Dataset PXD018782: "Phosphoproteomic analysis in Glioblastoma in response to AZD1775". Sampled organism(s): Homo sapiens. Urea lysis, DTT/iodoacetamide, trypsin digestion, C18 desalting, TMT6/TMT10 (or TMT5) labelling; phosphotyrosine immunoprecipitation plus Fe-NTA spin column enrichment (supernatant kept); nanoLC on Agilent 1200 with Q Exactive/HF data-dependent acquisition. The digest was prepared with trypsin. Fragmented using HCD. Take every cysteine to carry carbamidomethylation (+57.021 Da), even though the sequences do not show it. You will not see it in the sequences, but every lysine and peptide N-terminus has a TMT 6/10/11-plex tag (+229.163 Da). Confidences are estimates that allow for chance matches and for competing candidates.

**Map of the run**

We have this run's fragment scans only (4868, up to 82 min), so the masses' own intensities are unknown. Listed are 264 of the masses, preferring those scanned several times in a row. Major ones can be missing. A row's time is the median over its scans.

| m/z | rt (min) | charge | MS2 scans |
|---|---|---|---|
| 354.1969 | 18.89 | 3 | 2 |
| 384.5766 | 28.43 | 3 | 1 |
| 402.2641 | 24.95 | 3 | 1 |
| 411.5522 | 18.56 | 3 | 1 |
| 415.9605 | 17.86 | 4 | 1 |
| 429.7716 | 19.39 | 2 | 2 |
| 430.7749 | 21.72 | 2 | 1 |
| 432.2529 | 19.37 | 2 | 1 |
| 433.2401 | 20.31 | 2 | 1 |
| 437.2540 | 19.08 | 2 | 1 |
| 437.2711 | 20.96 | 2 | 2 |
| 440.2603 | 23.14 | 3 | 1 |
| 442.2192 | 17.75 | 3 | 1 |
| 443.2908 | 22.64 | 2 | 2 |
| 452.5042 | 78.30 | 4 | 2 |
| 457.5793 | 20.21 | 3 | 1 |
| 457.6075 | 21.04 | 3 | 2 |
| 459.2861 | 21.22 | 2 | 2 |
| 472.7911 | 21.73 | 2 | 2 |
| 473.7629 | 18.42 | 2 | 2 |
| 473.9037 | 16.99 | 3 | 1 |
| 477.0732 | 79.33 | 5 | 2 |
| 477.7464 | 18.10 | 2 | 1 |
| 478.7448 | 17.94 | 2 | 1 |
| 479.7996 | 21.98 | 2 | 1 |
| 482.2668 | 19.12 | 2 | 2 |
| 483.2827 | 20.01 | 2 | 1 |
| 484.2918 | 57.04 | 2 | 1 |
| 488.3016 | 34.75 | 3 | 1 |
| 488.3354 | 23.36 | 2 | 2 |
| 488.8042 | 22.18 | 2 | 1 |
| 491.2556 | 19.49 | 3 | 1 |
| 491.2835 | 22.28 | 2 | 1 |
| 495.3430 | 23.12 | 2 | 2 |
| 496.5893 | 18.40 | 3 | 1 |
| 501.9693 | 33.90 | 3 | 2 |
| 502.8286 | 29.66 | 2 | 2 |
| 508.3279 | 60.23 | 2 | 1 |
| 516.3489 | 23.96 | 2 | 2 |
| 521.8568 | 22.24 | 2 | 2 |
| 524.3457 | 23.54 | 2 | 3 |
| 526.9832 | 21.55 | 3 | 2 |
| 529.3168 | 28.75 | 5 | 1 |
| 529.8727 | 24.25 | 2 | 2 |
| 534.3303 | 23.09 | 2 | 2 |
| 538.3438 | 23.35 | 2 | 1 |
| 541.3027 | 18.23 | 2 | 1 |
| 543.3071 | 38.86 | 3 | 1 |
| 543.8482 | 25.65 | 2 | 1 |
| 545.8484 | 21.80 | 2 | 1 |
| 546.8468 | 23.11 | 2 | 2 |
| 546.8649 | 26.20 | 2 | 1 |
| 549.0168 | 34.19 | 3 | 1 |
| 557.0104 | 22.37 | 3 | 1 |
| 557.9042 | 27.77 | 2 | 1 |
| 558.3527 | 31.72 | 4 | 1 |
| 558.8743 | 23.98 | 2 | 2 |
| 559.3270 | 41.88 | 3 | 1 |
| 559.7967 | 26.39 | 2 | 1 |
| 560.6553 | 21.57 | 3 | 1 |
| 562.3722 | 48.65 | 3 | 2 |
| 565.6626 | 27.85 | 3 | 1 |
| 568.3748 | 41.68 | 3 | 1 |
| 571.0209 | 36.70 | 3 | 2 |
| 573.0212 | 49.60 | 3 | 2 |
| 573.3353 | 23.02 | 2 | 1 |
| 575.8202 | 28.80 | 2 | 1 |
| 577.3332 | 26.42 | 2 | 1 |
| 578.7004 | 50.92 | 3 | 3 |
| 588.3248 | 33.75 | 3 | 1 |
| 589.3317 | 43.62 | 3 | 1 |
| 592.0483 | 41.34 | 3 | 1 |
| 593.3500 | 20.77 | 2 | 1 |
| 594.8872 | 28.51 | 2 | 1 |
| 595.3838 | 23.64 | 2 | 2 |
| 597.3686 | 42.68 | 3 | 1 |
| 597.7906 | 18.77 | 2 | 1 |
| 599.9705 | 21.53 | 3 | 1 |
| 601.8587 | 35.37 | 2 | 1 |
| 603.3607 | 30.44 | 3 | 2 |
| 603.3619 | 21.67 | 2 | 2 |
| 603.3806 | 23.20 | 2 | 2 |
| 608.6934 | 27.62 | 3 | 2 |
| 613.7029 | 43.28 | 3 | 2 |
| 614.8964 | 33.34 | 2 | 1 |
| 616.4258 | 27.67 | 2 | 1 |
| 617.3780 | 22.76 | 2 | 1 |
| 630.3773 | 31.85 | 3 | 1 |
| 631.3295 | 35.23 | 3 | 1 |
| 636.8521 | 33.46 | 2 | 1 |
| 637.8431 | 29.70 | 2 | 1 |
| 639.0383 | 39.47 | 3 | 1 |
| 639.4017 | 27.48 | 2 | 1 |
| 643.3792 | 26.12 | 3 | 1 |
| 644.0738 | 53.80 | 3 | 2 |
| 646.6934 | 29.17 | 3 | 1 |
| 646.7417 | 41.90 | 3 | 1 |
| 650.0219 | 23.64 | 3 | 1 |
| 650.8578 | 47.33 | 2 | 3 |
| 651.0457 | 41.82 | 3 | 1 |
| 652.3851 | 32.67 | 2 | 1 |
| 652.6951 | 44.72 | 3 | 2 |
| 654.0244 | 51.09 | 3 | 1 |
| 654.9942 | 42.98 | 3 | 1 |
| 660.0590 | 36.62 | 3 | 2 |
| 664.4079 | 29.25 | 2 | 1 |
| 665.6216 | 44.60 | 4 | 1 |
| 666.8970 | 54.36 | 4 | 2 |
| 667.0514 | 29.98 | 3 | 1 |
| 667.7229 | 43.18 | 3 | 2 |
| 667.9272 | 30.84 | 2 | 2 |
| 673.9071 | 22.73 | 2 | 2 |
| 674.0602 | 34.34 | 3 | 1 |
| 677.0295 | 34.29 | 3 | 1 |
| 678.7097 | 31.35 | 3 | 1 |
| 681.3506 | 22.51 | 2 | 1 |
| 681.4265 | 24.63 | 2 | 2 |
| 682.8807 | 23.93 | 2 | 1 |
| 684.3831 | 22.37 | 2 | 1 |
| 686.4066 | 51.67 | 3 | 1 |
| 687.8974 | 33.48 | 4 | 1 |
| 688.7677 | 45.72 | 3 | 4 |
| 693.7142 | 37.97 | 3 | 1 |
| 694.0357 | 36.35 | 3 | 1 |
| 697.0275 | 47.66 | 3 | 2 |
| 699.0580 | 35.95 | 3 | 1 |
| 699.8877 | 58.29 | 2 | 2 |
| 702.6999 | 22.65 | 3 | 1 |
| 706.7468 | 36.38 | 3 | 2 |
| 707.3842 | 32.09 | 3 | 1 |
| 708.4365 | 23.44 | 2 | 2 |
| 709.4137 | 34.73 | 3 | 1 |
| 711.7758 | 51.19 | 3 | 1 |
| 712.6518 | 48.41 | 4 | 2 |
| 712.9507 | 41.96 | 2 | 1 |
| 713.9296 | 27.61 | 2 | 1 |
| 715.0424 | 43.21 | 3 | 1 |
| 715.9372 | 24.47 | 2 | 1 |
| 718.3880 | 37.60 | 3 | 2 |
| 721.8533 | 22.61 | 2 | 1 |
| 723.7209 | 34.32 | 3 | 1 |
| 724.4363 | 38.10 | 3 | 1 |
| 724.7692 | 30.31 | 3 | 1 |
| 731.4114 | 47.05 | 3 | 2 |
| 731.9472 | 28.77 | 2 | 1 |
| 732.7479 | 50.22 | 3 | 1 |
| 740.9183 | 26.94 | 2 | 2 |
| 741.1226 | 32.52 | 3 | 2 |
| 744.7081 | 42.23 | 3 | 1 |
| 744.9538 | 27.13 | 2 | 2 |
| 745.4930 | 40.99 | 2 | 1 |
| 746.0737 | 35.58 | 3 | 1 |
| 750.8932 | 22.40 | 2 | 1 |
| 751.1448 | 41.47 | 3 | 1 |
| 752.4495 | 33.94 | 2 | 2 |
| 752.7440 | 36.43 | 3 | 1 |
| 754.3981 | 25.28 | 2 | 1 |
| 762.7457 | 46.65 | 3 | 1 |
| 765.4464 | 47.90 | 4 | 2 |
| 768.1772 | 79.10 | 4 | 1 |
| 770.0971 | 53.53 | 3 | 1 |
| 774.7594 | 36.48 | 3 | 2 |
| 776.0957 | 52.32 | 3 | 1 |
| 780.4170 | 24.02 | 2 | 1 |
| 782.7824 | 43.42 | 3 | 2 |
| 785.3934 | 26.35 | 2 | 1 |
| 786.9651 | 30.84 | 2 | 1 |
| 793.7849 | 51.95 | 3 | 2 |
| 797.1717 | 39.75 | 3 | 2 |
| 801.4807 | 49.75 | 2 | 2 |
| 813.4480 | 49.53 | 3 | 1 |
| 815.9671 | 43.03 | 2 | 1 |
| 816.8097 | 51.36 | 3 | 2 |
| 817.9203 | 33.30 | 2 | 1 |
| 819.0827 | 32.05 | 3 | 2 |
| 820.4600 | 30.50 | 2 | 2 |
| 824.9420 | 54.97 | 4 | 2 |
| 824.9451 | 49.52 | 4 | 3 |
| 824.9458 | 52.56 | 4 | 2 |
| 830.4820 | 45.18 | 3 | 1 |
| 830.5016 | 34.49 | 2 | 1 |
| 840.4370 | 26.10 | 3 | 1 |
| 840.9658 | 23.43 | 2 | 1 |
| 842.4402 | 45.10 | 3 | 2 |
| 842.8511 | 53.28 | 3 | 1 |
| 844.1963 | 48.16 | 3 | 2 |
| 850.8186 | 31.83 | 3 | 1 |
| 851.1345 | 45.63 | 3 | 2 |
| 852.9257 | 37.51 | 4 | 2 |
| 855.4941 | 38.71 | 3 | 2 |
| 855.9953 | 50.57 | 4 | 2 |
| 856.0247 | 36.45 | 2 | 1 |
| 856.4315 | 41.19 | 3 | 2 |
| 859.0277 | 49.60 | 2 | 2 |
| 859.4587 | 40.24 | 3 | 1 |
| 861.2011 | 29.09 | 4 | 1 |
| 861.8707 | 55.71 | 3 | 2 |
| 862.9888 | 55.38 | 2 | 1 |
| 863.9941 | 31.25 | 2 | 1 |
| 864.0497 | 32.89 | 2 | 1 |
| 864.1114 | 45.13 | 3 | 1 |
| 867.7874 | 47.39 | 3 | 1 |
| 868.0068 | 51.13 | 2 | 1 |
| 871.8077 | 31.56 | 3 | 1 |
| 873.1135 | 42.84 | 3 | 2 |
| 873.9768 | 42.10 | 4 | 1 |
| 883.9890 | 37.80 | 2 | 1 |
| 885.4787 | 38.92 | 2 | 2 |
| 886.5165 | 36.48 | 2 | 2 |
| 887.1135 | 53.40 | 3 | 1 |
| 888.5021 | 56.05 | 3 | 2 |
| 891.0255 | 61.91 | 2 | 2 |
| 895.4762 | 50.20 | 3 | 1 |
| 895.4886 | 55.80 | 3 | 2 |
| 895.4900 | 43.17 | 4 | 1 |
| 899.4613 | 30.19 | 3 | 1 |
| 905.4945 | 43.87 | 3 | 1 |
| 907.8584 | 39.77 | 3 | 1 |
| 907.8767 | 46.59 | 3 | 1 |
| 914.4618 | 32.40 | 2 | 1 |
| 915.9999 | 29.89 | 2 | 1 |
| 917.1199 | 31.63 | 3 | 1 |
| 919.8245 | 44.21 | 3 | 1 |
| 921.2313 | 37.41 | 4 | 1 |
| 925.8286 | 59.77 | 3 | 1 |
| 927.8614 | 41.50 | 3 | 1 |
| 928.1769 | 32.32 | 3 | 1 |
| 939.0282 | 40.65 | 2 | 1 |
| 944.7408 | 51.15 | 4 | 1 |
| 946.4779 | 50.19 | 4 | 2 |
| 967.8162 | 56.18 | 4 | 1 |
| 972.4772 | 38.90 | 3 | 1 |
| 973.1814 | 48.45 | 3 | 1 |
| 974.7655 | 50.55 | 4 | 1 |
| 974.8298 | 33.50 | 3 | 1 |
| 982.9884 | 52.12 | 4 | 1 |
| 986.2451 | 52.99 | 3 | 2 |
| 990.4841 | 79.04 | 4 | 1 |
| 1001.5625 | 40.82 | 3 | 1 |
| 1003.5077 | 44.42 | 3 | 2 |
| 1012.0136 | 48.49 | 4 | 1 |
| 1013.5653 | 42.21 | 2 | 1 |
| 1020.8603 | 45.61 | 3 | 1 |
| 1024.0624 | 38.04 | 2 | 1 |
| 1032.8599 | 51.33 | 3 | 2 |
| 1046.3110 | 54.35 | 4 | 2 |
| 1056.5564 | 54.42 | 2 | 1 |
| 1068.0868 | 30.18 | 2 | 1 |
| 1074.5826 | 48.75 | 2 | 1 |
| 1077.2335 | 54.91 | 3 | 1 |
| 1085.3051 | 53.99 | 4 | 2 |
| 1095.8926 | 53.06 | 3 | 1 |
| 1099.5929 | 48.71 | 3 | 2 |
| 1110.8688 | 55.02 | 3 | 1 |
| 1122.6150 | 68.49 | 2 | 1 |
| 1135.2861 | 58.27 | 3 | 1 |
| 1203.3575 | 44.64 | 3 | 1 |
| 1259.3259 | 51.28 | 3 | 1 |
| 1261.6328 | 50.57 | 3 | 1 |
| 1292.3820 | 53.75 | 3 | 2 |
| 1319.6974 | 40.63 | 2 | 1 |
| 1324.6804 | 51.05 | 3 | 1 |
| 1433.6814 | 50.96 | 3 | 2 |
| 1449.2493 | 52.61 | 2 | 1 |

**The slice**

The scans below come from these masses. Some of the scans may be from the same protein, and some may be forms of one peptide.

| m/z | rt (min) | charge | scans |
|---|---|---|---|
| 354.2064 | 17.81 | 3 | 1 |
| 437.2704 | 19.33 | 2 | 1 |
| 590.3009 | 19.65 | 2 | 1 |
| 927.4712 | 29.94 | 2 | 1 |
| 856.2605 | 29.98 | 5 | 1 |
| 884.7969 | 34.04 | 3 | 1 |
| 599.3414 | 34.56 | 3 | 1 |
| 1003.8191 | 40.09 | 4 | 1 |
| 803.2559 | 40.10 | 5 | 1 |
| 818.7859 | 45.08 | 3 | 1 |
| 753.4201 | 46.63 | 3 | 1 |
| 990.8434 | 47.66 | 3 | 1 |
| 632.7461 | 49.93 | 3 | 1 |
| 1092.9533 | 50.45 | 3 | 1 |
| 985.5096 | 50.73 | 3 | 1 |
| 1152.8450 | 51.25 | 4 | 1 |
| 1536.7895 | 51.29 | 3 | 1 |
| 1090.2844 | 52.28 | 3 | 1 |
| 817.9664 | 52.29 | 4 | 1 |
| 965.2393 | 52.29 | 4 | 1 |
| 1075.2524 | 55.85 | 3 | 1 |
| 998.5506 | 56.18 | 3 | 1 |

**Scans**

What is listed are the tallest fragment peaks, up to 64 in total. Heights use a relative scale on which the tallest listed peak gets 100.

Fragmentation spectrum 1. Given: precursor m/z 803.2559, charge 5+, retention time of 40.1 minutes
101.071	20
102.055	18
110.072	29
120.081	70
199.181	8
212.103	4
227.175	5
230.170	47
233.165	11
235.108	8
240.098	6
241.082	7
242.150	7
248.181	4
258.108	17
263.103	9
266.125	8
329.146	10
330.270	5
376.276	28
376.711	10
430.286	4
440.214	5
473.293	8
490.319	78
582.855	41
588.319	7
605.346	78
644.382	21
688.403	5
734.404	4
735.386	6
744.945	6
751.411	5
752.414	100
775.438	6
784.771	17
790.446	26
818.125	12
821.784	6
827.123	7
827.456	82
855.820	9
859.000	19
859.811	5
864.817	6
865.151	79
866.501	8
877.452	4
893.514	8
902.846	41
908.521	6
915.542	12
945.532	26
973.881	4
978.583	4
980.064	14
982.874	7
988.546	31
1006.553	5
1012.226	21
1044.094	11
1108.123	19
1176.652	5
Best hit: SIVDYKPNLDLLEQQHQLIQEALIFDNK
Est. probability: 0.99
Close rivals: nothing close
From: Alpha-actinin-4 (ACTN4, O43707)
Ion assignments: 376.28 y1 +K, 490.32 y2 +N, 605.35 y3 +D, 752.41 y4 +F, 376.71 y4(2+), 978.58 y6 +LI, 430.29 b2 +SI, 644.38 b4 +VD, 582.86 b6(2+) +YK, 688.40 b8(2+) +PN, 744.95 b9(2+) +L, 859.00 b11(2+) +DL, 915.54 b12(2+) +L, 980.06 b13(2+) +E, 1044.09 b14(2+) +Q, 1108.12 b15(2+) +Q, 1176.65 b16(2+) +H, 784.77 b16(3+), 827.46 b17(3+) +Q, 865.15 b18(3+) +L, 902.85 b19(3+) +I, 945.53 b20(3+) +Q, 988.55 b21(3+) +E, 1012.23 b22(3+) +A, 473.29 y2-NH3, 588.32 y3-NH3, 734.40 y4-H2O, 735.39 y4-NH3, 199.18 internal LL-CO, 212.10 internal PN, 227.18 internal LL, 235.11 internal FD-CO, 240.10 internal EQ-H2O, 242.15 internal QL, 258.11 internal EQ, 263.10 internal FD, 266.13 internal QH, 329.15 internal QEA, 440.21 internal PNLD, 101.07 imm(Q), 102.06 imm(E), 110.07 imm(H), 120.08 imm(F), 230.17 tag ion

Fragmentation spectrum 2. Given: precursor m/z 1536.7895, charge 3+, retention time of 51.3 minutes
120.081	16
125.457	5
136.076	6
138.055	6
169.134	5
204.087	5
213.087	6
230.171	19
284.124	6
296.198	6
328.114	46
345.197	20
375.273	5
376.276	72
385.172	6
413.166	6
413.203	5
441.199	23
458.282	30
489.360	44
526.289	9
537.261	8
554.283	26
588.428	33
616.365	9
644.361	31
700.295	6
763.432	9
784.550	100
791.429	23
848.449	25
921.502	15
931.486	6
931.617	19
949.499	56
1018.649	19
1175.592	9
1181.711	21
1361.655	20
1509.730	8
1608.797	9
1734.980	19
Best hit: DIWFGTPEGEFVSMGVISDGNSYGVPDDLLYSFPVVIK
Est. probability: 0.90
Close rivals: nothing close
From: Malate dehydrogenase, cytoplasmic (MDH1, P40925)
Ion assignments: 376.28 y1 +K, 489.36 y2 +I, 588.43 y3 +V, 784.55 y5 +PV, 931.62 y6 +F, 1018.65 y7 +S, 1181.71 y8 +Y, 1734.98 y13, 345.20 b1 +D, 458.28 b2 +I, 644.36 b3 +W, 791.43 b4 +F, 848.45 b5 +G, 949.50 b6 +T, 1175.59 b8 +PE, 1361.66 b10 +GE, 931.49 b6-H2O, 616.37 a3, 763.43 a4, 921.50 a6, 213.09 internal PD, 284.12 internal PEG, 296.20 internal PVV, 328.11 internal PDD, 385.17 internal GTPE, 413.17 internal PEGE, 441.20 internal PDDL, 554.28 internal PDDLL, 120.08 imm(F), 136.08 imm(Y), 230.17 tag ion

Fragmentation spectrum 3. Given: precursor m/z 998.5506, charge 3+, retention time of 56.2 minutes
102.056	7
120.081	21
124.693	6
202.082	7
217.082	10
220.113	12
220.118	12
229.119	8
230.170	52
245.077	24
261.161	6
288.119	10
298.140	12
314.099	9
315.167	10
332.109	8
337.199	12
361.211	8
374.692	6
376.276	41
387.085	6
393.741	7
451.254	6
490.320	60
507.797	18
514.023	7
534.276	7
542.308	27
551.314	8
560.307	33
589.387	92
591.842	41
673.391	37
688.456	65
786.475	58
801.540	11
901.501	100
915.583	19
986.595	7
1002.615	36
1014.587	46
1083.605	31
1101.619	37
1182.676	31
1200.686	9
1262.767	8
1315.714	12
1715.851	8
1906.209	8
Best hit: MAQLLDLSVDESEAFLSNLVVNK
Est. probability: 0.99
Close rivals: nothing close
From: 26S proteasome non-ATPase regulatory subunit 12 (PSMD12, O00232)
Ion assignments: 376.28 y1 +K, 490.32 y2 +N, 589.39 y3 +V, 688.46 y4 +V, 801.54 y5 +L, 915.58 y6 +N, 1002.62 y7 +S, 1262.77 y9 +FL, 361.21 b1 +M, 560.31 b3 +AQ, 673.39 b4 +L, 786.48 b5 +L, 901.50 b6 +D, 1014.59 b7 +L, 1101.62 b8 +S, 1200.69 b9 +V, 1315.71 b10 +D, 1083.61 b8-H2O, 1182.68 b9-H2O, 986.60 a7, 202.08 internal SN, 217.08 internal ES, 229.12 internal LD, 245.08 internal DE, 261.16 internal FL, 288.12 internal SEA, 314.10 internal DES-H2O, 315.17 internal LSN, 332.11 internal DES, 102.06 imm(E), 120.08 imm(F), 230.17 tag ion

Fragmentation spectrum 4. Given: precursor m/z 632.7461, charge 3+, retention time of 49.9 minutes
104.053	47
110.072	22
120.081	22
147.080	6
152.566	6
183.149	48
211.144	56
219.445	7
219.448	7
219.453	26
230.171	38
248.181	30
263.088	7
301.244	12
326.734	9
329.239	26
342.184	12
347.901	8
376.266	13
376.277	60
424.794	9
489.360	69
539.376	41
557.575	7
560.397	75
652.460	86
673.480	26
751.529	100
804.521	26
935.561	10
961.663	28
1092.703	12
Best hit: VPIIVPIMMLAIK
Est. probability: 0.99
Close rivals: nothing close
From: AP-3 complex subunit beta-1 (AP3B1, O00203) (or a close relative)
Ion assignments: 376.28 y1 +K, 489.36 y2 +I, 560.40 y3 +A, 673.48 y4 +L, 804.52 y5 +M, 935.56 y6 +M, 329.24 b1 +V, 539.38 b3 +PI, 652.46 b4 +I, 751.53 b5 +V, 961.66 b7 +PI, 1092.70 b8 +M, 301.24 a1, 183.15 internal PI-CO, 211.14 internal PI, 263.09 internal MM, 342.18 internal PIM, 104.05 imm(M), 230.17 tag ion

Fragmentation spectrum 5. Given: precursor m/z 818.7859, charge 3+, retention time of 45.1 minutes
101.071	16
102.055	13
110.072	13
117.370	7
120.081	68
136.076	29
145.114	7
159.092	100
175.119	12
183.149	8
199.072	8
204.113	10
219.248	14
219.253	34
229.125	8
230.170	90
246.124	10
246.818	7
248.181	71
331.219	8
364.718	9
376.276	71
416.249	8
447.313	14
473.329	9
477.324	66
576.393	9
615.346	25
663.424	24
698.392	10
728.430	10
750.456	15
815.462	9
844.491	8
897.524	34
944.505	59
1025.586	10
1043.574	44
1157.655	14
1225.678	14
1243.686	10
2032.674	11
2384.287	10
Best hit: WAQLSEVLSWQFSSVTK
Est. probability: 0.99
Close rivals: nothing close
From: Signal transducer and activator of transcription 1-alpha/beta (STAT1, P42224)
Ion assignments: 376.28 y1 +K, 477.32 y2 +T, 576.39 y3 +V, 663.42 y4 +S, 750.46 y5 +S, 897.52 y6 +F, 1025.59 y7 +Q, 416.25 b1 +W, 615.35 b3 +AQ, 728.43 b4 +L, 815.46 b5 +S, 944.51 b6 +E, 1043.57 b7 +V, 1243.69 b9 +LS, 1225.68 b9-H2O, 101.07 imm(Q), 102.06 imm(E), 120.08 imm(F), 159.09 imm(W), 230.17 tag ion

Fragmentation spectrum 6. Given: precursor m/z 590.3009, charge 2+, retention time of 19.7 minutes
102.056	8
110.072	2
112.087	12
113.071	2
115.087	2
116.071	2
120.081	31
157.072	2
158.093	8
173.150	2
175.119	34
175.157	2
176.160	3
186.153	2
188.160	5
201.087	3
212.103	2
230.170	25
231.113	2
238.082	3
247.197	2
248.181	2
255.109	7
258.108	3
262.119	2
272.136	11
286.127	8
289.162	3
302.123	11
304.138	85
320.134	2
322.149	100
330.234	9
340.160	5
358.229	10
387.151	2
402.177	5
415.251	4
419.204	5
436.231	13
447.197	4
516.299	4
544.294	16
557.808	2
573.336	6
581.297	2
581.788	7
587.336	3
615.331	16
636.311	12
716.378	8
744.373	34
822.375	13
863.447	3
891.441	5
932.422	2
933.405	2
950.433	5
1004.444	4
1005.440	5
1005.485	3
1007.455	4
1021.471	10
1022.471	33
Best hit: QGEAEFNR
Est. probability: 0.99
Close rivals: nothing close
From: Alpha-actinin-4 (ACTN4, O43707)
Ion assignments: 175.12 y1 +R, 289.16 y2 +N, 436.23 y3 +F, 636.31 y5 +AE, 822.38 y7 +GE, 358.23 b1 +Q, 415.25 b2 +G, 544.29 b3 +E, 615.33 b4 +A, 744.37 b5 +E, 891.44 b6 +F, 1005.49 b7 +N, 158.09 y1-NH3, 272.14 y2-NH3, 419.20 y3-NH3, 330.23 a1, 516.30 a3, 587.34 a4, 716.38 a5, 863.45 a6, 581.30 parent-H2O(2+), 581.79 parent-NH3(2+), 258.11 internal GEA, 387.15 internal GEAE, 102.06 imm(E), 112.09 imm(R-NH3), 120.08 imm(F), 230.17 tag ion

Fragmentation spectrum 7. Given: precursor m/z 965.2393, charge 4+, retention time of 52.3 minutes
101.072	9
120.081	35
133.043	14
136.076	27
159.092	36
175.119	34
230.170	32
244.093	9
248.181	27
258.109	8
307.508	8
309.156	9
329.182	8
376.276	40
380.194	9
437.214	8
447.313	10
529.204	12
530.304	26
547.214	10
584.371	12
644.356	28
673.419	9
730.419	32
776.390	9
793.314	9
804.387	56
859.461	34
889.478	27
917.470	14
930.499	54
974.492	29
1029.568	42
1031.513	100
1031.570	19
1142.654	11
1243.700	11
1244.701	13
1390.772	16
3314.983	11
Best hit: QQSACIGGPPNACLDQLQNWFTIVAESLQQVR
Est. probability: 0.90
Close rivals: nothing close
From: Signal transducer and activator of transcription 1-alpha/beta (STAT1, P42224)
Ion assignments: 175.12 y1 +R, 530.30 y4 +QQV, 730.42 y6 +SL, 859.46 y7 +E, 930.50 y8 +A, 1029.57 y9 +V, 1142.65 y10 +I, 1243.70 y11 +T, 1390.77 y12 +F, 644.36 b4, 804.39 b5 +C, 917.47 b6 +I, 974.49 b7 +G, 1031.51 b8 +G, 776.39 a5, 889.48 a6, 244.09 internal DQ, 309.16 internal PPN, 329.18 internal SLQ, 380.19 internal PPNA, 101.07 imm(Q), 120.08 imm(F), 133.04 imm(C(cam)), 159.09 imm(W), 230.17 tag ion, 1244.70 y11+i

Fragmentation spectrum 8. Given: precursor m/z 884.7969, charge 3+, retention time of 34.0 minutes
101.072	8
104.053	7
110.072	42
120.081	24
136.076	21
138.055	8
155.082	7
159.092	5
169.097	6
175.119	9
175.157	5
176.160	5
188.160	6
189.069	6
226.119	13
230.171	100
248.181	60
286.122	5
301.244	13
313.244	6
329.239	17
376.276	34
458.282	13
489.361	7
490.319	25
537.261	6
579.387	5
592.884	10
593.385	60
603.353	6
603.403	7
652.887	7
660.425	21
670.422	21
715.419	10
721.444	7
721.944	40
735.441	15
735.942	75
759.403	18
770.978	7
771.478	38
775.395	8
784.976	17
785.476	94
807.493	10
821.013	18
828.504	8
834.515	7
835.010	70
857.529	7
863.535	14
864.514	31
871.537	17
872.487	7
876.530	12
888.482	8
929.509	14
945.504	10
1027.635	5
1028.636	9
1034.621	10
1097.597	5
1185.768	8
Best hit: GIGMGNIGPAGM(ox)GMEGIGFGINK
Est. probability: 0.50
Close rivals: GIGMGNIGPAGMGM(ox)EGIGFGINK 0.45
From: Heterogeneous nuclear ribonucleoprotein M (HNRNPM, P52272)
Ion assignments, taking the likeliest candidate: 376.28 y1 +K, 490.32 y2 +N, 603.40 y3 +I, 660.43 y4 +G, 807.49 y5 +F, 864.51 y6 +G, 1034.62 y8 +GI, 759.40 b6, 872.49 b7 +I, 929.51 b8 +G, 1097.60 b10 +PA, 104.05 imm(M), 120.08 imm(F), 230.17 tag ion

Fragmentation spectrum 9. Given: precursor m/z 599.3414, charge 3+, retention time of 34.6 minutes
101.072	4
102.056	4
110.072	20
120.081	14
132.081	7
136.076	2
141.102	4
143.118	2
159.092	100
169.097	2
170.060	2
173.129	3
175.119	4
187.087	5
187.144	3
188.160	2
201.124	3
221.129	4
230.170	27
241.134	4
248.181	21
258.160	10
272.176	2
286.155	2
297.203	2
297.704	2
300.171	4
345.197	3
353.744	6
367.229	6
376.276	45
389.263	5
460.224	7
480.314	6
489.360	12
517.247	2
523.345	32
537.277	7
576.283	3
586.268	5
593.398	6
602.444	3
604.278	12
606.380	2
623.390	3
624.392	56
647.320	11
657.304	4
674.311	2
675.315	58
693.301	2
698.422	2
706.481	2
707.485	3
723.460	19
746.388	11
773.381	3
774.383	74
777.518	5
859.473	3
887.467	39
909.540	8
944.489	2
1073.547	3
Best hit: DDGSAVIWVTFK
Est. probability: 0.99
Close rivals: nothing close
From: Coactosin-like protein (COTL1, Q14019)
Ion assignments: 376.28 y1 +K, 523.35 y2 +F, 624.39 y3 +T, 723.46 y4 +V, 909.54 y5 +W, 345.20 b1 +D, 460.22 b2 +D, 517.25 b3 +G, 604.28 b4 +S, 675.32 b5 +A, 774.38 b6 +V, 887.47 b7 +I, 1073.55 b8 +W, 606.38 y3-H2O, 586.27 b4-H2O, 657.30 b5-H2O, 576.28 a4, 647.32 a5, 746.39 a6, 859.47 a7, 173.13 internal VT-CO, 201.12 internal VT, 258.16 internal WV-CO, 272.18 internal IW-CO, 286.16 internal WV, 300.17 internal IW, 120.08 imm(F), 159.09 imm(W), 230.17 tag ion

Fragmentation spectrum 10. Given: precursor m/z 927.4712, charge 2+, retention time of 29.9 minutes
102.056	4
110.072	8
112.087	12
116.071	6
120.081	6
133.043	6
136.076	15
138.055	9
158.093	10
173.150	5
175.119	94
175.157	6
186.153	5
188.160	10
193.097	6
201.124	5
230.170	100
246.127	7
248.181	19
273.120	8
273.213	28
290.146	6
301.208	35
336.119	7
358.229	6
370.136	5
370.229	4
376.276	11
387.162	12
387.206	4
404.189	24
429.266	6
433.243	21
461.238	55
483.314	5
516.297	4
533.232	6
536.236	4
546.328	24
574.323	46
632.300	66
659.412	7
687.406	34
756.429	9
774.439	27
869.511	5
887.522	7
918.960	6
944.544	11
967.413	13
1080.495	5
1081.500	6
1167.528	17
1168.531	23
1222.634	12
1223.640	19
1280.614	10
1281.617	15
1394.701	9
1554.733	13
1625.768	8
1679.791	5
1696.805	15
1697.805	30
Best hit: ACLISLGYDVENDR
Est. probability: 0.99
Close rivals: nothing close
From: Alpha-actinin-4 (ACTN4, O43707)
Ion assignments: 175.12 y1 +R, 290.15 y2 +D, 404.19 y3 +N, 533.23 y4 +E, 632.30 y5 +V, 967.41 y8 +GYD, 1080.50 y9 +L, 1167.53 y10 +S, 1280.61 y11 +I, 301.21 b1 +A, 461.24 b2 +C, 574.32 b3 +L, 687.41 b4 +I, 774.44 b5 +S, 887.52 b6 +L, 944.54 b7 +G, 1222.63 b9 +YD, 158.09 y1-NH3, 273.12 y2-NH3, 387.16 y3-NH3, 756.43 b5-H2O, 869.51 b6-H2O, 273.21 a1, 433.24 a2, 546.33 a3, 659.41 a4, 918.96 parent-NH3(2+), 201.12 internal IS, 336.12 internal GYD, 387.21 internal CLI, 102.06 imm(E), 112.09 imm(R-NH3), 133.04 imm(C(cam)), 136.08 imm(Y), 230.17 tag ion, 1081.50 y9+i, 1168.53 y10+i, 1281.62 y11+i

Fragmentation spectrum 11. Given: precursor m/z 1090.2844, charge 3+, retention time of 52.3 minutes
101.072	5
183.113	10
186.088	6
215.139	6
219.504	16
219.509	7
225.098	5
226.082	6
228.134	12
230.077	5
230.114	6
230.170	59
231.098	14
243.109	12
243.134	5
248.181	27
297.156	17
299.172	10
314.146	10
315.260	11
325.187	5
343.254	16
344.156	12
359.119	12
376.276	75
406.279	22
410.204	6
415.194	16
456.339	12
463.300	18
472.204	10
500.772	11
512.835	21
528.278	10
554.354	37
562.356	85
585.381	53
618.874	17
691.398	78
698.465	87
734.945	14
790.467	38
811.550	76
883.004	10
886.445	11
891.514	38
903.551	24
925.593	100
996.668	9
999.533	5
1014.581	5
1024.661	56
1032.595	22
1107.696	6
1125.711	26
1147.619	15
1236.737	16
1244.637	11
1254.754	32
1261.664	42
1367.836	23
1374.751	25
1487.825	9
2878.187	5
Best hit: IIELLNVTELTQNALINDELVEWK
Est. probability: 0.99
Close rivals: nothing close
From: Signal transducer and activator of transcription 1-alpha/beta (STAT1, P42224)
Ion assignments: 376.28 y1 +K, 562.36 y2 +W, 691.40 y3 +E, 790.47 y4 +V, 903.55 y5 +L, 1032.60 y6 +E, 1147.62 y7 +D, 1261.66 y8 +N, 1374.75 y9 +I, 1487.83 y10 +L, 343.25 b1 +I, 456.34 b2 +I, 585.38 b3 +E, 698.47 b4 +L, 811.55 b5 +L, 925.59 b6 +N, 1024.66 b7 +V, 1125.71 b8 +T, 1254.75 b9 +E, 1367.84 b10 +L, 1014.58 y6-H2O, 1244.64 y8-NH3, 999.53 y15-NH3(2+), 1107.70 b8-H2O, 1236.74 b9-H2O, 315.26 a1, 996.67 a7, 186.09 internal NA, 215.14 internal LT, 228.13 internal LN, 230.08 internal ND, 230.11 internal TQ, 231.10 internal TE, 243.11 internal QN, 243.13 internal IE, 299.17 internal NAL, 314.15 internal QNA, 344.16 internal TQN, 359.12 internal NDE, 415.19 internal TQNA, 472.20 internal INDE, 101.07 imm(Q), 230.17 tag ion

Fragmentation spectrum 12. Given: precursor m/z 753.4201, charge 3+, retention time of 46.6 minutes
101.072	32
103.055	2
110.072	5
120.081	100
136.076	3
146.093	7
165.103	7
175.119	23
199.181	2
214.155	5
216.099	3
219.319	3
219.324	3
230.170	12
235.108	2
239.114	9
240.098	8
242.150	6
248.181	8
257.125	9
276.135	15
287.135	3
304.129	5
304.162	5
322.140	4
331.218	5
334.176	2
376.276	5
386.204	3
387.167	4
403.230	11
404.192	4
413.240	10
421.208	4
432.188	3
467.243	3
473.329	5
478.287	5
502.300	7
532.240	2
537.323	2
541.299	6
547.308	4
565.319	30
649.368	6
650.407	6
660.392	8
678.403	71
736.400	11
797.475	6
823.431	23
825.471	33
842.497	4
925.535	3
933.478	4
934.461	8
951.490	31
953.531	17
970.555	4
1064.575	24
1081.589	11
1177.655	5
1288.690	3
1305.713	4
Best hit: TFSLFQQLIQSSFVVER
Est. probability: 0.99
Close rivals: nothing close
From: Signal transducer and activator of transcription 1-alpha/beta (STAT1, P42224)
Ion assignments: 175.12 y1 +R, 304.16 y2 +E, 403.23 y3 +V, 502.30 y4 +V, 649.37 y5 +F, 736.40 y6 +S, 823.43 y7 +S, 951.49 y8 +Q, 1064.58 y9 +I, 1177.66 y10 +L, 1305.71 y11 +Q, 331.22 b1 +T, 478.29 b2 +F, 565.32 b3 +S, 678.40 b4 +L, 825.47 b5 +F, 953.53 b6 +Q, 1081.59 b7 +Q, 287.14 y2-NH3, 386.20 y3-NH3, 933.48 y8-H2O, 934.46 y8-NH3, 467.24 y8-H2O(2+), 1288.69 y11-NH3, 547.31 b3-H2O, 660.39 b4-H2O, 537.32 a3, 650.41 a4, 797.48 a5, 925.54 a6, 214.16 internal QL-CO, 216.10 internal QS, 235.11 internal FS, 242.15 internal QL, 257.13 internal QQ, 276.14 internal FQ, 304.13 internal SSF-H2O, 322.14 internal SSF, 334.18 internal SFV, 404.19 internal FQQ, 421.21 internal SSFV, 101.07 imm(Q), 120.08 imm(F), 230.17 tag ion

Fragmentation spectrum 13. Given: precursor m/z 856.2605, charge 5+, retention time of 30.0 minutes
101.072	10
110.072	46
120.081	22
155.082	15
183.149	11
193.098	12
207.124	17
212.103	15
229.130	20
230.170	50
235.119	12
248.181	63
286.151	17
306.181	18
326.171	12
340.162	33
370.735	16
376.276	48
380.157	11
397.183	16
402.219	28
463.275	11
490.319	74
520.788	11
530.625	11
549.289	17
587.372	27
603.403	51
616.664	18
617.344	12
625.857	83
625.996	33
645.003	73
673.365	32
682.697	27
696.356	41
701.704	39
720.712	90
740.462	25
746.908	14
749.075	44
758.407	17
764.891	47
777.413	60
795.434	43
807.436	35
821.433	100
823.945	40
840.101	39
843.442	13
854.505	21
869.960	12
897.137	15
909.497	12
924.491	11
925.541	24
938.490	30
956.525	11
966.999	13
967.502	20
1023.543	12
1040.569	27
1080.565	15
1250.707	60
Best hit: GDFFPPERPQQLPHGLGGIGMGLGPGGQPIDANHLNK
Est. probability: 0.99
Close rivals: nothing close
From: Heterogeneous nuclear ribonucleoprotein M (HNRNPM, P52272)
Ion assignments: 376.28 y1 +K, 490.32 y2 +N, 603.40 y3 +L, 740.46 y4 +H, 370.74 y4(2+), 854.51 y5 +N, 925.54 y6 +A, 463.28 y6(2+), 1040.57 y7 +D, 520.79 y7(2+), 1250.71 y9 +PI, 625.86 y9(2+), 746.91 y12(2+) +GGQ, 795.43 y13(2+) +P, 530.63 y13(3+), 823.95 y14(2+) +G, 402.22 b2 +GD, 549.29 b3 +F, 696.36 b4 +F, 764.89 b11(2+), 821.43 b12(2+) +L, 869.96 b13(2+) +P, 938.49 b14(2+) +H, 626.00 b14(3+), 967.00 b15(2+) +G, 645.00 b15(3+), 1023.54 b16(2+) +L, 682.70 b16(3+), 701.70 b17(3+) +G, 1080.57 b18(2+) +G, 720.71 b18(3+), 758.41 b19(3+) +I, 777.41 b20(3+) +G, 840.10 b22(3+) +MG, 617.34 y9-NH3(2+), 155.08 internal GP, 207.12 internal PH-CO, 212.10 internal GPG, 235.12 internal PH, 286.15 internal ER, 326.17 internal PID, 340.16 internal PGGQ, 101.07 imm(Q), 110.07 imm(H), 120.08 imm(F), 230.17 tag ion, 967.50 b15(2+)+i

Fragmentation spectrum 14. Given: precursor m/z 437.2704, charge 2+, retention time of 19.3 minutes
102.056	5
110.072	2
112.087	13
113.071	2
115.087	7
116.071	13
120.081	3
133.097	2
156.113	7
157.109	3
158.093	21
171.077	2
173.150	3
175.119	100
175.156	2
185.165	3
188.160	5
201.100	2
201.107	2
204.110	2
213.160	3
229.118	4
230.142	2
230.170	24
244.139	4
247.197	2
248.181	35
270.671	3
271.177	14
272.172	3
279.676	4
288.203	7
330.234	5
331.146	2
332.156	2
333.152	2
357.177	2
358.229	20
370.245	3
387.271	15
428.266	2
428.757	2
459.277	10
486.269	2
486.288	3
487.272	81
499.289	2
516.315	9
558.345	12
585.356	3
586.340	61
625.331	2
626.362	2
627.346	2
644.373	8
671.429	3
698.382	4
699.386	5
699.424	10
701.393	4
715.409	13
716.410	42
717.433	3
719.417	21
Best hit: unknown

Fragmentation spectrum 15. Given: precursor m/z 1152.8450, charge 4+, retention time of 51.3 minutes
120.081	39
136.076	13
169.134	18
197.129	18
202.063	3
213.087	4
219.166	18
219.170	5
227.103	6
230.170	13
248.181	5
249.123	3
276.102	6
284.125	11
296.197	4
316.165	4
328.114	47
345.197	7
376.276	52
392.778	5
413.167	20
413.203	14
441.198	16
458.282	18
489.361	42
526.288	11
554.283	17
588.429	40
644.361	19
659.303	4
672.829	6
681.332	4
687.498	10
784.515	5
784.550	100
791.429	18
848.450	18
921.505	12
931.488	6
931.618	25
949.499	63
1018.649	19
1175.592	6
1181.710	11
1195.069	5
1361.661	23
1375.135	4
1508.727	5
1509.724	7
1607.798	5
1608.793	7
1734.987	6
Same neutral mass as scan 2, in a different charge state and at about the same time. Recurring here: scan 2's y1, y2, y3, y5, y6, y7, y8 and y13.
Best hit: DIWFGTPEGEFVSMGVISDGNSYGVPDDLLYSFPVVIK
Est. probability: 0.99
Close rivals: nothing close
From: Malate dehydrogenase, cytoplasmic (MDH1, P40925)
Ion assignments: 376.28 y1 +K, 489.36 y2 +I, 588.43 y3 +V, 687.50 y4 +V, 784.55 y5 +P, 392.78 y5(2+), 931.62 y6 +F, 1018.65 y7 +S, 1181.71 y8 +Y, 1734.99 y13, 345.20 b1 +D, 458.28 b2 +I, 644.36 b3 +W, 791.43 b4 +F, 848.45 b5 +G, 949.50 b6 +T, 1175.59 b8 +PE, 1361.66 b10 +GE, 1508.73 b11 +F, 1607.80 b12 +V, 931.49 b6-H2O, 921.51 a6, 169.13 internal VP-CO, 197.13 internal VP, 213.09 internal PD, 227.10 internal PE, 276.10 internal SMG, 284.13 internal PEG, 296.20 internal PVV, 328.11 internal PDD, 413.17 internal PEGE, 441.20 internal PDDL, 554.28 internal PDDLL, 659.30 internal PEGEFV, 120.08 imm(F), 136.08 imm(Y), 230.17 tag ion, 1509.72 b11+i, 1608.79 b12+i

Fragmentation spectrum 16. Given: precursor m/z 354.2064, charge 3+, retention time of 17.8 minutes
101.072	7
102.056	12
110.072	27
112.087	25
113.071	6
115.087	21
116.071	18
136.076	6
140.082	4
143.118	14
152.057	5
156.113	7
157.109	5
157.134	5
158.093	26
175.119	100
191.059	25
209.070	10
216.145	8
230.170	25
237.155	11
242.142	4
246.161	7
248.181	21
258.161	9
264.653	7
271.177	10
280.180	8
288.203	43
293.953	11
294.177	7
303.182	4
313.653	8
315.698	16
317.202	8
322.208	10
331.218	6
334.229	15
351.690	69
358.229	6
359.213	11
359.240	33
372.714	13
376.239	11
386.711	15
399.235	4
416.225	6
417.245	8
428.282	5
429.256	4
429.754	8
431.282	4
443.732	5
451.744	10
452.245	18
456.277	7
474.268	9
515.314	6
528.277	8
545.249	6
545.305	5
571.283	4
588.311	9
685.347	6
Best hit: SRNDAIR
Est. probability: 0.50
Close rivals: SRNDALR 0.50
From: Myosin-1 (MYH1, P12882) (or a close relative)
Ion assignments, taking the likeliest candidate: 175.12 y1 +R, 288.20 y2 +I, 359.24 y3 +A, 474.27 y4 +D, 588.31 y5 +N, 317.20 b1 +S, 237.16 b2(2+) +R, 294.18 b3(2+) +N, 351.69 b4(2+) +D, 157.11 y1-H2O, 158.09 y1-NH3, 271.18 y2-NH3, 571.28 y5-NH3, 456.28 b2-NH3, 685.35 b4-NH3, 112.09 imm(R-NH3), 230.17 tag ion

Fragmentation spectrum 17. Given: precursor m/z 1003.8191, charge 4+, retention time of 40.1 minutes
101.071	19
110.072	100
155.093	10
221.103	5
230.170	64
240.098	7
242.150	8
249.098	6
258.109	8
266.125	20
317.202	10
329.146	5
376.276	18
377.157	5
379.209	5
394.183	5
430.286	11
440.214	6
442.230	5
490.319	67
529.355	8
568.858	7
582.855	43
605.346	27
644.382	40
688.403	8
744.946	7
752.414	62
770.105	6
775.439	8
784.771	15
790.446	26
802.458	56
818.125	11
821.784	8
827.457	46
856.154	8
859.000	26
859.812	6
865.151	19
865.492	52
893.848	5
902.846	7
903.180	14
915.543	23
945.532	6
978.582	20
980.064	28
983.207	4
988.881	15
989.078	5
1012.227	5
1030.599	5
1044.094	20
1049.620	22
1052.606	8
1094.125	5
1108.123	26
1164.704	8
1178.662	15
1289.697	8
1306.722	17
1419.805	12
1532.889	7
The same neutral mass as scan 1, at another charge and at about the same time. The peaks in common include that scan's b19(3+), b20(3+), b22(3+), y1, y2, y3, y4 and y6.
Best hit: SIVDYKPNLDLLEQQHQLIQEALIFDNK
Est. probability: 0.99
Close rivals: nothing close
From: Alpha-actinin-4 (ACTN4, O43707)
Ion assignments: 376.28 y1 +K, 490.32 y2 +N, 605.35 y3 +D, 752.41 y4 +F, 865.49 y5 +I, 978.58 y6 +L, 1049.62 y7 +A, 1178.66 y8 +E, 1306.72 y9 +Q, 1419.81 y10 +I, 1532.89 y11 +L, 317.20 b1 +S, 430.29 b2 +I, 529.36 b3 +V, 644.38 b4 +D, 1164.70 b6 +YK, 582.86 b6(2+), 688.40 b8(2+) +PN, 744.95 b9(2+) +L, 802.46 b10(2+) +D, 859.00 b11(2+) +L, 915.54 b12(2+) +L, 980.06 b13(2+) +E, 1044.09 b14(2+) +Q, 1108.12 b15(2+) +Q, 784.77 b16(3+) +H, 827.46 b17(3+) +Q, 865.15 b18(3+) +L, 902.85 b19(3+) +I, 945.53 b20(3+) +Q, 1012.23 b22(3+) +EA, 1289.70 y9-NH3, 240.10 internal EQ-H2O, 242.15 internal QL, 258.11 internal EQ, 266.13 internal QH, 329.15 internal QEA, 379.21 internal HQL, 394.18 internal QQH, 440.21 internal PNLD, 442.23 internal IQEA, 101.07 imm(Q), 110.07 imm(H), 230.17 tag ion, 903.18 b19(3+)+i

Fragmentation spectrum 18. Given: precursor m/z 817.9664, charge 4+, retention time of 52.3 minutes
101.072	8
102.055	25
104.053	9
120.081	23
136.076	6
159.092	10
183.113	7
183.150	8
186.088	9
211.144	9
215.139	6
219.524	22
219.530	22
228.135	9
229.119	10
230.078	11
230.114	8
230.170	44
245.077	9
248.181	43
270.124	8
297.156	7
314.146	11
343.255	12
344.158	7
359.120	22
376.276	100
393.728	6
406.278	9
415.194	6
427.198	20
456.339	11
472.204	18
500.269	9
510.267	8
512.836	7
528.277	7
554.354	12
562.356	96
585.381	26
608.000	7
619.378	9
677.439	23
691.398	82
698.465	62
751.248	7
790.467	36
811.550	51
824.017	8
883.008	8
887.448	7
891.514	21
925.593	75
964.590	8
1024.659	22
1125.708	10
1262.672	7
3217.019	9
The same neutral mass as scan 11, at another charge and at about the same time. The peaks in common include scan 11's b5, b6, b7, b8, y1, y2, y3 and y4.
Best hit: IIELLNVTELTQNALINDELVEWK
Est. probability: 0.99
Close rivals: nothing close
From: Signal transducer and activator of transcription 1-alpha/beta (STAT1, P42224)
Ion assignments: 376.28 y1 +K, 562.36 y2 +W, 691.40 y3 +E, 790.47 y4 +V, 343.26 b1 +I, 456.34 b2 +I, 585.38 b3 +E, 698.47 b4 +L, 811.55 b5 +L, 925.59 b6 +N, 1024.66 b7 +V, 1125.71 b8 +T, 186.09 internal NA, 215.14 internal LT, 228.14 internal LN, 229.12 internal VE, 230.08 internal ND, 230.11 internal TQ, 245.08 internal DE, 314.15 internal QNA, 344.16 internal TQN, 359.12 internal NDE, 415.19 internal TQNA, 472.20 internal INDE, 101.07 imm(Q), 102.06 imm(E), 159.09 imm(W), 230.17 tag ion

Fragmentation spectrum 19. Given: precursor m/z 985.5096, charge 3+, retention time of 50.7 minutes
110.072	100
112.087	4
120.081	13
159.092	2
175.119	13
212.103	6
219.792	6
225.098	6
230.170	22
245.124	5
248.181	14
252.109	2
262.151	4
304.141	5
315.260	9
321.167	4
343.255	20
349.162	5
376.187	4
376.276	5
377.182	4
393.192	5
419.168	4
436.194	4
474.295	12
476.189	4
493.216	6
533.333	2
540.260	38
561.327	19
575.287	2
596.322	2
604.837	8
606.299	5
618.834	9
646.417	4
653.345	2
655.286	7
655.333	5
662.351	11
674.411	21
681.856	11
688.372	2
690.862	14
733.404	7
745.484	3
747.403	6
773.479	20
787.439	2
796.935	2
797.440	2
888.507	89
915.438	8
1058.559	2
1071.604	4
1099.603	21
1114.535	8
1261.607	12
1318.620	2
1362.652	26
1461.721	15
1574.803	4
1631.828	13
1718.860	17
Best hit: IMSLVDPNHSGLVTFQAFIDFMSR
Est. probability: 0.99
Close rivals: nothing close
From: Alpha-actinin-4 (ACTN4, O43707)
Ion assignments: 175.12 y1 +R, 262.15 y2 +S, 393.19 y3 +M, 540.26 y4 +F, 655.29 y5 +D, 915.44 y7 +FI, 1114.54 y9 +QA, 1261.61 y10 +F, 1362.65 y11 +T, 1461.72 y12 +V, 1574.80 y13 +L, 1631.83 y14 +G, 1718.86 y15 +S, 343.26 b1 +I, 474.30 b2 +M, 561.33 b3 +S, 674.41 b4 +L, 773.48 b5 +V, 888.51 b6 +D, 1099.60 b8 +PN, 618.83 b9(2+) +H, 662.35 b10(2+) +S, 690.86 b11(2+) +G, 747.40 b12(2+) +L, 796.94 b13(2+) +V, 245.12 y2-NH3, 653.35 b10-H2O(2+), 681.86 b11-H2O(2+), 315.26 a1, 533.33 a3, 646.42 a4, 745.48 a5, 1071.60 a8, 212.10 internal PN, 225.10 internal HS, 252.11 internal NH, 349.16 internal PNH, 376.19 internal FID, 377.18 internal TFQ, 436.19 internal PNHS, 493.22 internal PNHSG, 606.30 internal PNHSGL, 110.07 imm(H), 112.09 imm(R-NH3), 120.08 imm(F), 230.17 tag ion, 797.44 b13(2+)+i

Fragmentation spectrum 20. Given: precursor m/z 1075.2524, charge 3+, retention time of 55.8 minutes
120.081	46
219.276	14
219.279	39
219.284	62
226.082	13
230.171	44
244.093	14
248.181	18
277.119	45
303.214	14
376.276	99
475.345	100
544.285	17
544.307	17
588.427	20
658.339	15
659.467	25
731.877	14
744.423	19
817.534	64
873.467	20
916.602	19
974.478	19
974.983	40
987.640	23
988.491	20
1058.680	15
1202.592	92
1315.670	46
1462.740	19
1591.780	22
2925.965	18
Best hit: AGWSLEDVDIFEINEAFAAVSAAIVK
Est. probability: 0.99
Close rivals: nothing close
From: Acetyl-CoA acetyltransferase, cytosolic (ACAT2, Q9BWD1)
Ion assignments: 376.28 y1 +K, 475.35 y2 +V, 588.43 y3 +I, 659.47 y4 +A, 817.53 y6 +SA, 916.60 y7 +V, 987.64 y8 +A, 1058.68 y9 +A, 544.31 b3 +AGW, 744.42 b5 +SL, 873.47 b6 +E, 988.49 b7 +D, 1202.59 b9 +VD, 1315.67 b10 +I, 1462.74 b11 +F, 1591.78 b12 +E, 226.08 internal NE-H2O, 244.09 internal NE, 277.12 internal FE, 120.08 imm(F), 230.17 tag ion

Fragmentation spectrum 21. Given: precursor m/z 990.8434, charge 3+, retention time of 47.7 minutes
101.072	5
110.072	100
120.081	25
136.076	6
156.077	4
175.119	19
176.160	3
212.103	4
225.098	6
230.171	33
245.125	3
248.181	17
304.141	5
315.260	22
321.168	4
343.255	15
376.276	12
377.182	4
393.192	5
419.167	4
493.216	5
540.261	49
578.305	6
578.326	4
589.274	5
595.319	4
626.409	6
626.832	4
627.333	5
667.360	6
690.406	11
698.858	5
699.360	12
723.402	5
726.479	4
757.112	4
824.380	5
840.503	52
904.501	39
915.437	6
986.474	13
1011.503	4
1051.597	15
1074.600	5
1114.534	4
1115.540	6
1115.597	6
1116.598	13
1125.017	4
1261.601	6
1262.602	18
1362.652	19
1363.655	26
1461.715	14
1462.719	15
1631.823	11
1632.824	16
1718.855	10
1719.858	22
Relative to scan 19, the neutral mass is about 16.00 Da heavier. Shared peaks include that scan's y4, y7, y9, y10, y11, y12, y14 and y15. Moved by the same mass, divided by the ion's charge: scan 19's b4 to 690.41, b6 to 904.50, b8 to 1115.60, b9(2+) to 626.83, b11(2+) to 698.86.
Best hit: IM(ox)SLVDPNHSGLVTFQAFIDFMSR
Est. probability: 0.99
Close rivals: nothing close
From: Alpha-actinin-4 (ACTN4, O43707)
Ion assignments: 175.12 y1 +R, 393.19 y3 +MS, 540.26 y4 +F, 915.44 y7 +FID, 986.47 y8 +A, 1114.53 y9 +Q, 1261.60 y10 +F, 1362.65 y11 +T, 1461.72 y12 +V, 1631.82 y14 +GL, 1718.86 y15 +S, 343.26 b1 +I, 690.41 b4 +M(ox)SL, 904.50 b6 +VD, 1115.60 b8 +PN, 626.83 b9(2+) +H, 698.86 b11(2+) +SG, 245.13 y2-NH3, 626.41 b4-CH4SO, 840.50 b6-CH4SO, 1051.60 b8-CH4SO, 315.26 a1, 212.10 internal PN, 225.10 internal HS, 377.18 internal TFQ, 493.22 internal PNHSG, 101.07 imm(Q), 110.07 imm(H), 120.08 imm(F), 230.17 tag ion, 627.33 b9(2+)+i, 1363.66 y11+i, 1462.72 y12+i, 1632.82 y14+i

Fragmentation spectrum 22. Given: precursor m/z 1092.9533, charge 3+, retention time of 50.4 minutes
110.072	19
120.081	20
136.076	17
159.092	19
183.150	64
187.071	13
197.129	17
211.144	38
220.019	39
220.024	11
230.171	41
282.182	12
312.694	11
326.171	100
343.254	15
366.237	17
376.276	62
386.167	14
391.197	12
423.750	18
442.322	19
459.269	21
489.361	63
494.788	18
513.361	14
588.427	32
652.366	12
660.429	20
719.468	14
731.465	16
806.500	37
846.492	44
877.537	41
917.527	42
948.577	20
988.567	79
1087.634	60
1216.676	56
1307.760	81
Best hit: IVAFADAAVEPIDFPIAPVYAASMVLK
Est. probability: 0.99
Close rivals: nothing close
From: Acetyl-CoA acetyltransferase, mitochondrial (ACAT1, P24752)
Ion assignments: 376.28 y1 +K, 489.36 y2 +L, 588.43 y3 +V, 719.47 y4 +M, 806.50 y5 +S, 877.54 y6 +A, 948.58 y7 +A, 1307.76 y10 +PVY, 343.25 b1 +I, 442.32 b2 +V, 513.36 b3 +A, 660.43 b4 +F, 731.47 b5 +A, 846.49 b6 +D, 917.53 b7 +A, 988.57 b8 +A, 1087.63 b9 +V, 1216.68 b10 +E, 183.15 internal PI-CO, 187.07 internal AD, 197.13 internal PV, 211.14 internal PI, 282.18 internal PIA, 326.17 internal VEP, 120.08 imm(F), 136.08 imm(Y), 230.17 tag ion

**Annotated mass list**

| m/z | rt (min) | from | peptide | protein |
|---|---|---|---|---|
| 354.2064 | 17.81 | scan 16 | SRNDAIR (I or L uncertain) | MYH1 (or a close relative) |
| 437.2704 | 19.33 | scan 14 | no label | - |
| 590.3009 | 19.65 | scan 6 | QGEAEFNR | ACTN4 |
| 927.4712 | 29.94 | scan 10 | ACLISLGYDVENDR | ACTN4 |
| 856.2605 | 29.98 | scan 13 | GDFFPPERPQQLPHGLGGIGMGLGPGGQPIDANHLNK | HNRNPM |
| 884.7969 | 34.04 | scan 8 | GIGMGNIGPAGM(ox)GMEGIGFGINK (site uncertain) | HNRNPM |
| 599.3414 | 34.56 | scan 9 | DDGSAVIWVTFK | COTL1 |
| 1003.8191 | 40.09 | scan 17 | SIVDYKPNLDLLEQQHQLIQEALIFDNK | ACTN4 |
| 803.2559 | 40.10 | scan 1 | SIVDYKPNLDLLEQQHQLIQEALIFDNK | ACTN4 |
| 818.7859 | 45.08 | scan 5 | WAQLSEVLSWQFSSVTK | STAT1 |
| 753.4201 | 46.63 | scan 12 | TFSLFQQLIQSSFVVER | STAT1 |
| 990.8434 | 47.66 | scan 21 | IM(ox)SLVDPNHSGLVTFQAFIDFMSR | ACTN4 |
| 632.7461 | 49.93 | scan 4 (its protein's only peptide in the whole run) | VPIIVPIMMLAIK | AP3B1 (or a close relative) (rests on one peptide) |
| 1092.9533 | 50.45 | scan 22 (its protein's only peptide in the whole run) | IVAFADAAVEPIDFPIAPVYAASMVLK | ACAT1 (rests on one peptide) |
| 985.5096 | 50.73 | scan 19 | IMSLVDPNHSGLVTFQAFIDFMSR | ACTN4 |
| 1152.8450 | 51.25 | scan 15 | DIWFGTPEGEFVSMGVISDGNSYGVPDDLLYSFPVVIK | MDH1 |
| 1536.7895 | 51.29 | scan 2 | DIWFGTPEGEFVSMGVISDGNSYGVPDDLLYSFPVVIK | MDH1 |
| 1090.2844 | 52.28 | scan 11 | IIELLNVTELTQNALINDELVEWK | STAT1 |
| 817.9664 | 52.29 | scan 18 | IIELLNVTELTQNALINDELVEWK | STAT1 |
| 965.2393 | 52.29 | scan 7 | QQSACIGGPPNACLDQLQNWFTIVAESLQQVR | STAT1 |
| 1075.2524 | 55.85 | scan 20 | AGWSLEDVDIFEINEAFAAVSAAIVK | ACAT2 |
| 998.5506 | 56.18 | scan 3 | MAQLLDLSVDESEAFLSNLVVNK | PSMD12 |

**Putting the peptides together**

- Scans 1, 6, 10, 17, 19 and 21: 4 peptides of Alpha-actinin-4 (ACTN4, O43707). These scans cover residues 696-723 and 792-837 of its 911 residues.
- Scans 5, 7, 11, 12 and 18: 4 peptides of Signal transducer and activator of transcription 1-alpha/beta (STAT1, P42224). These scans cover residues 217-240, 243-274, 305-321 and 495-511 of its 750 residues.
- Scans 8 and 13: 2 peptides of Heterogeneous nuclear ribonucleoprotein M (HNRNPM, P52272). These scans cover residues 286-345 of its 730 residues.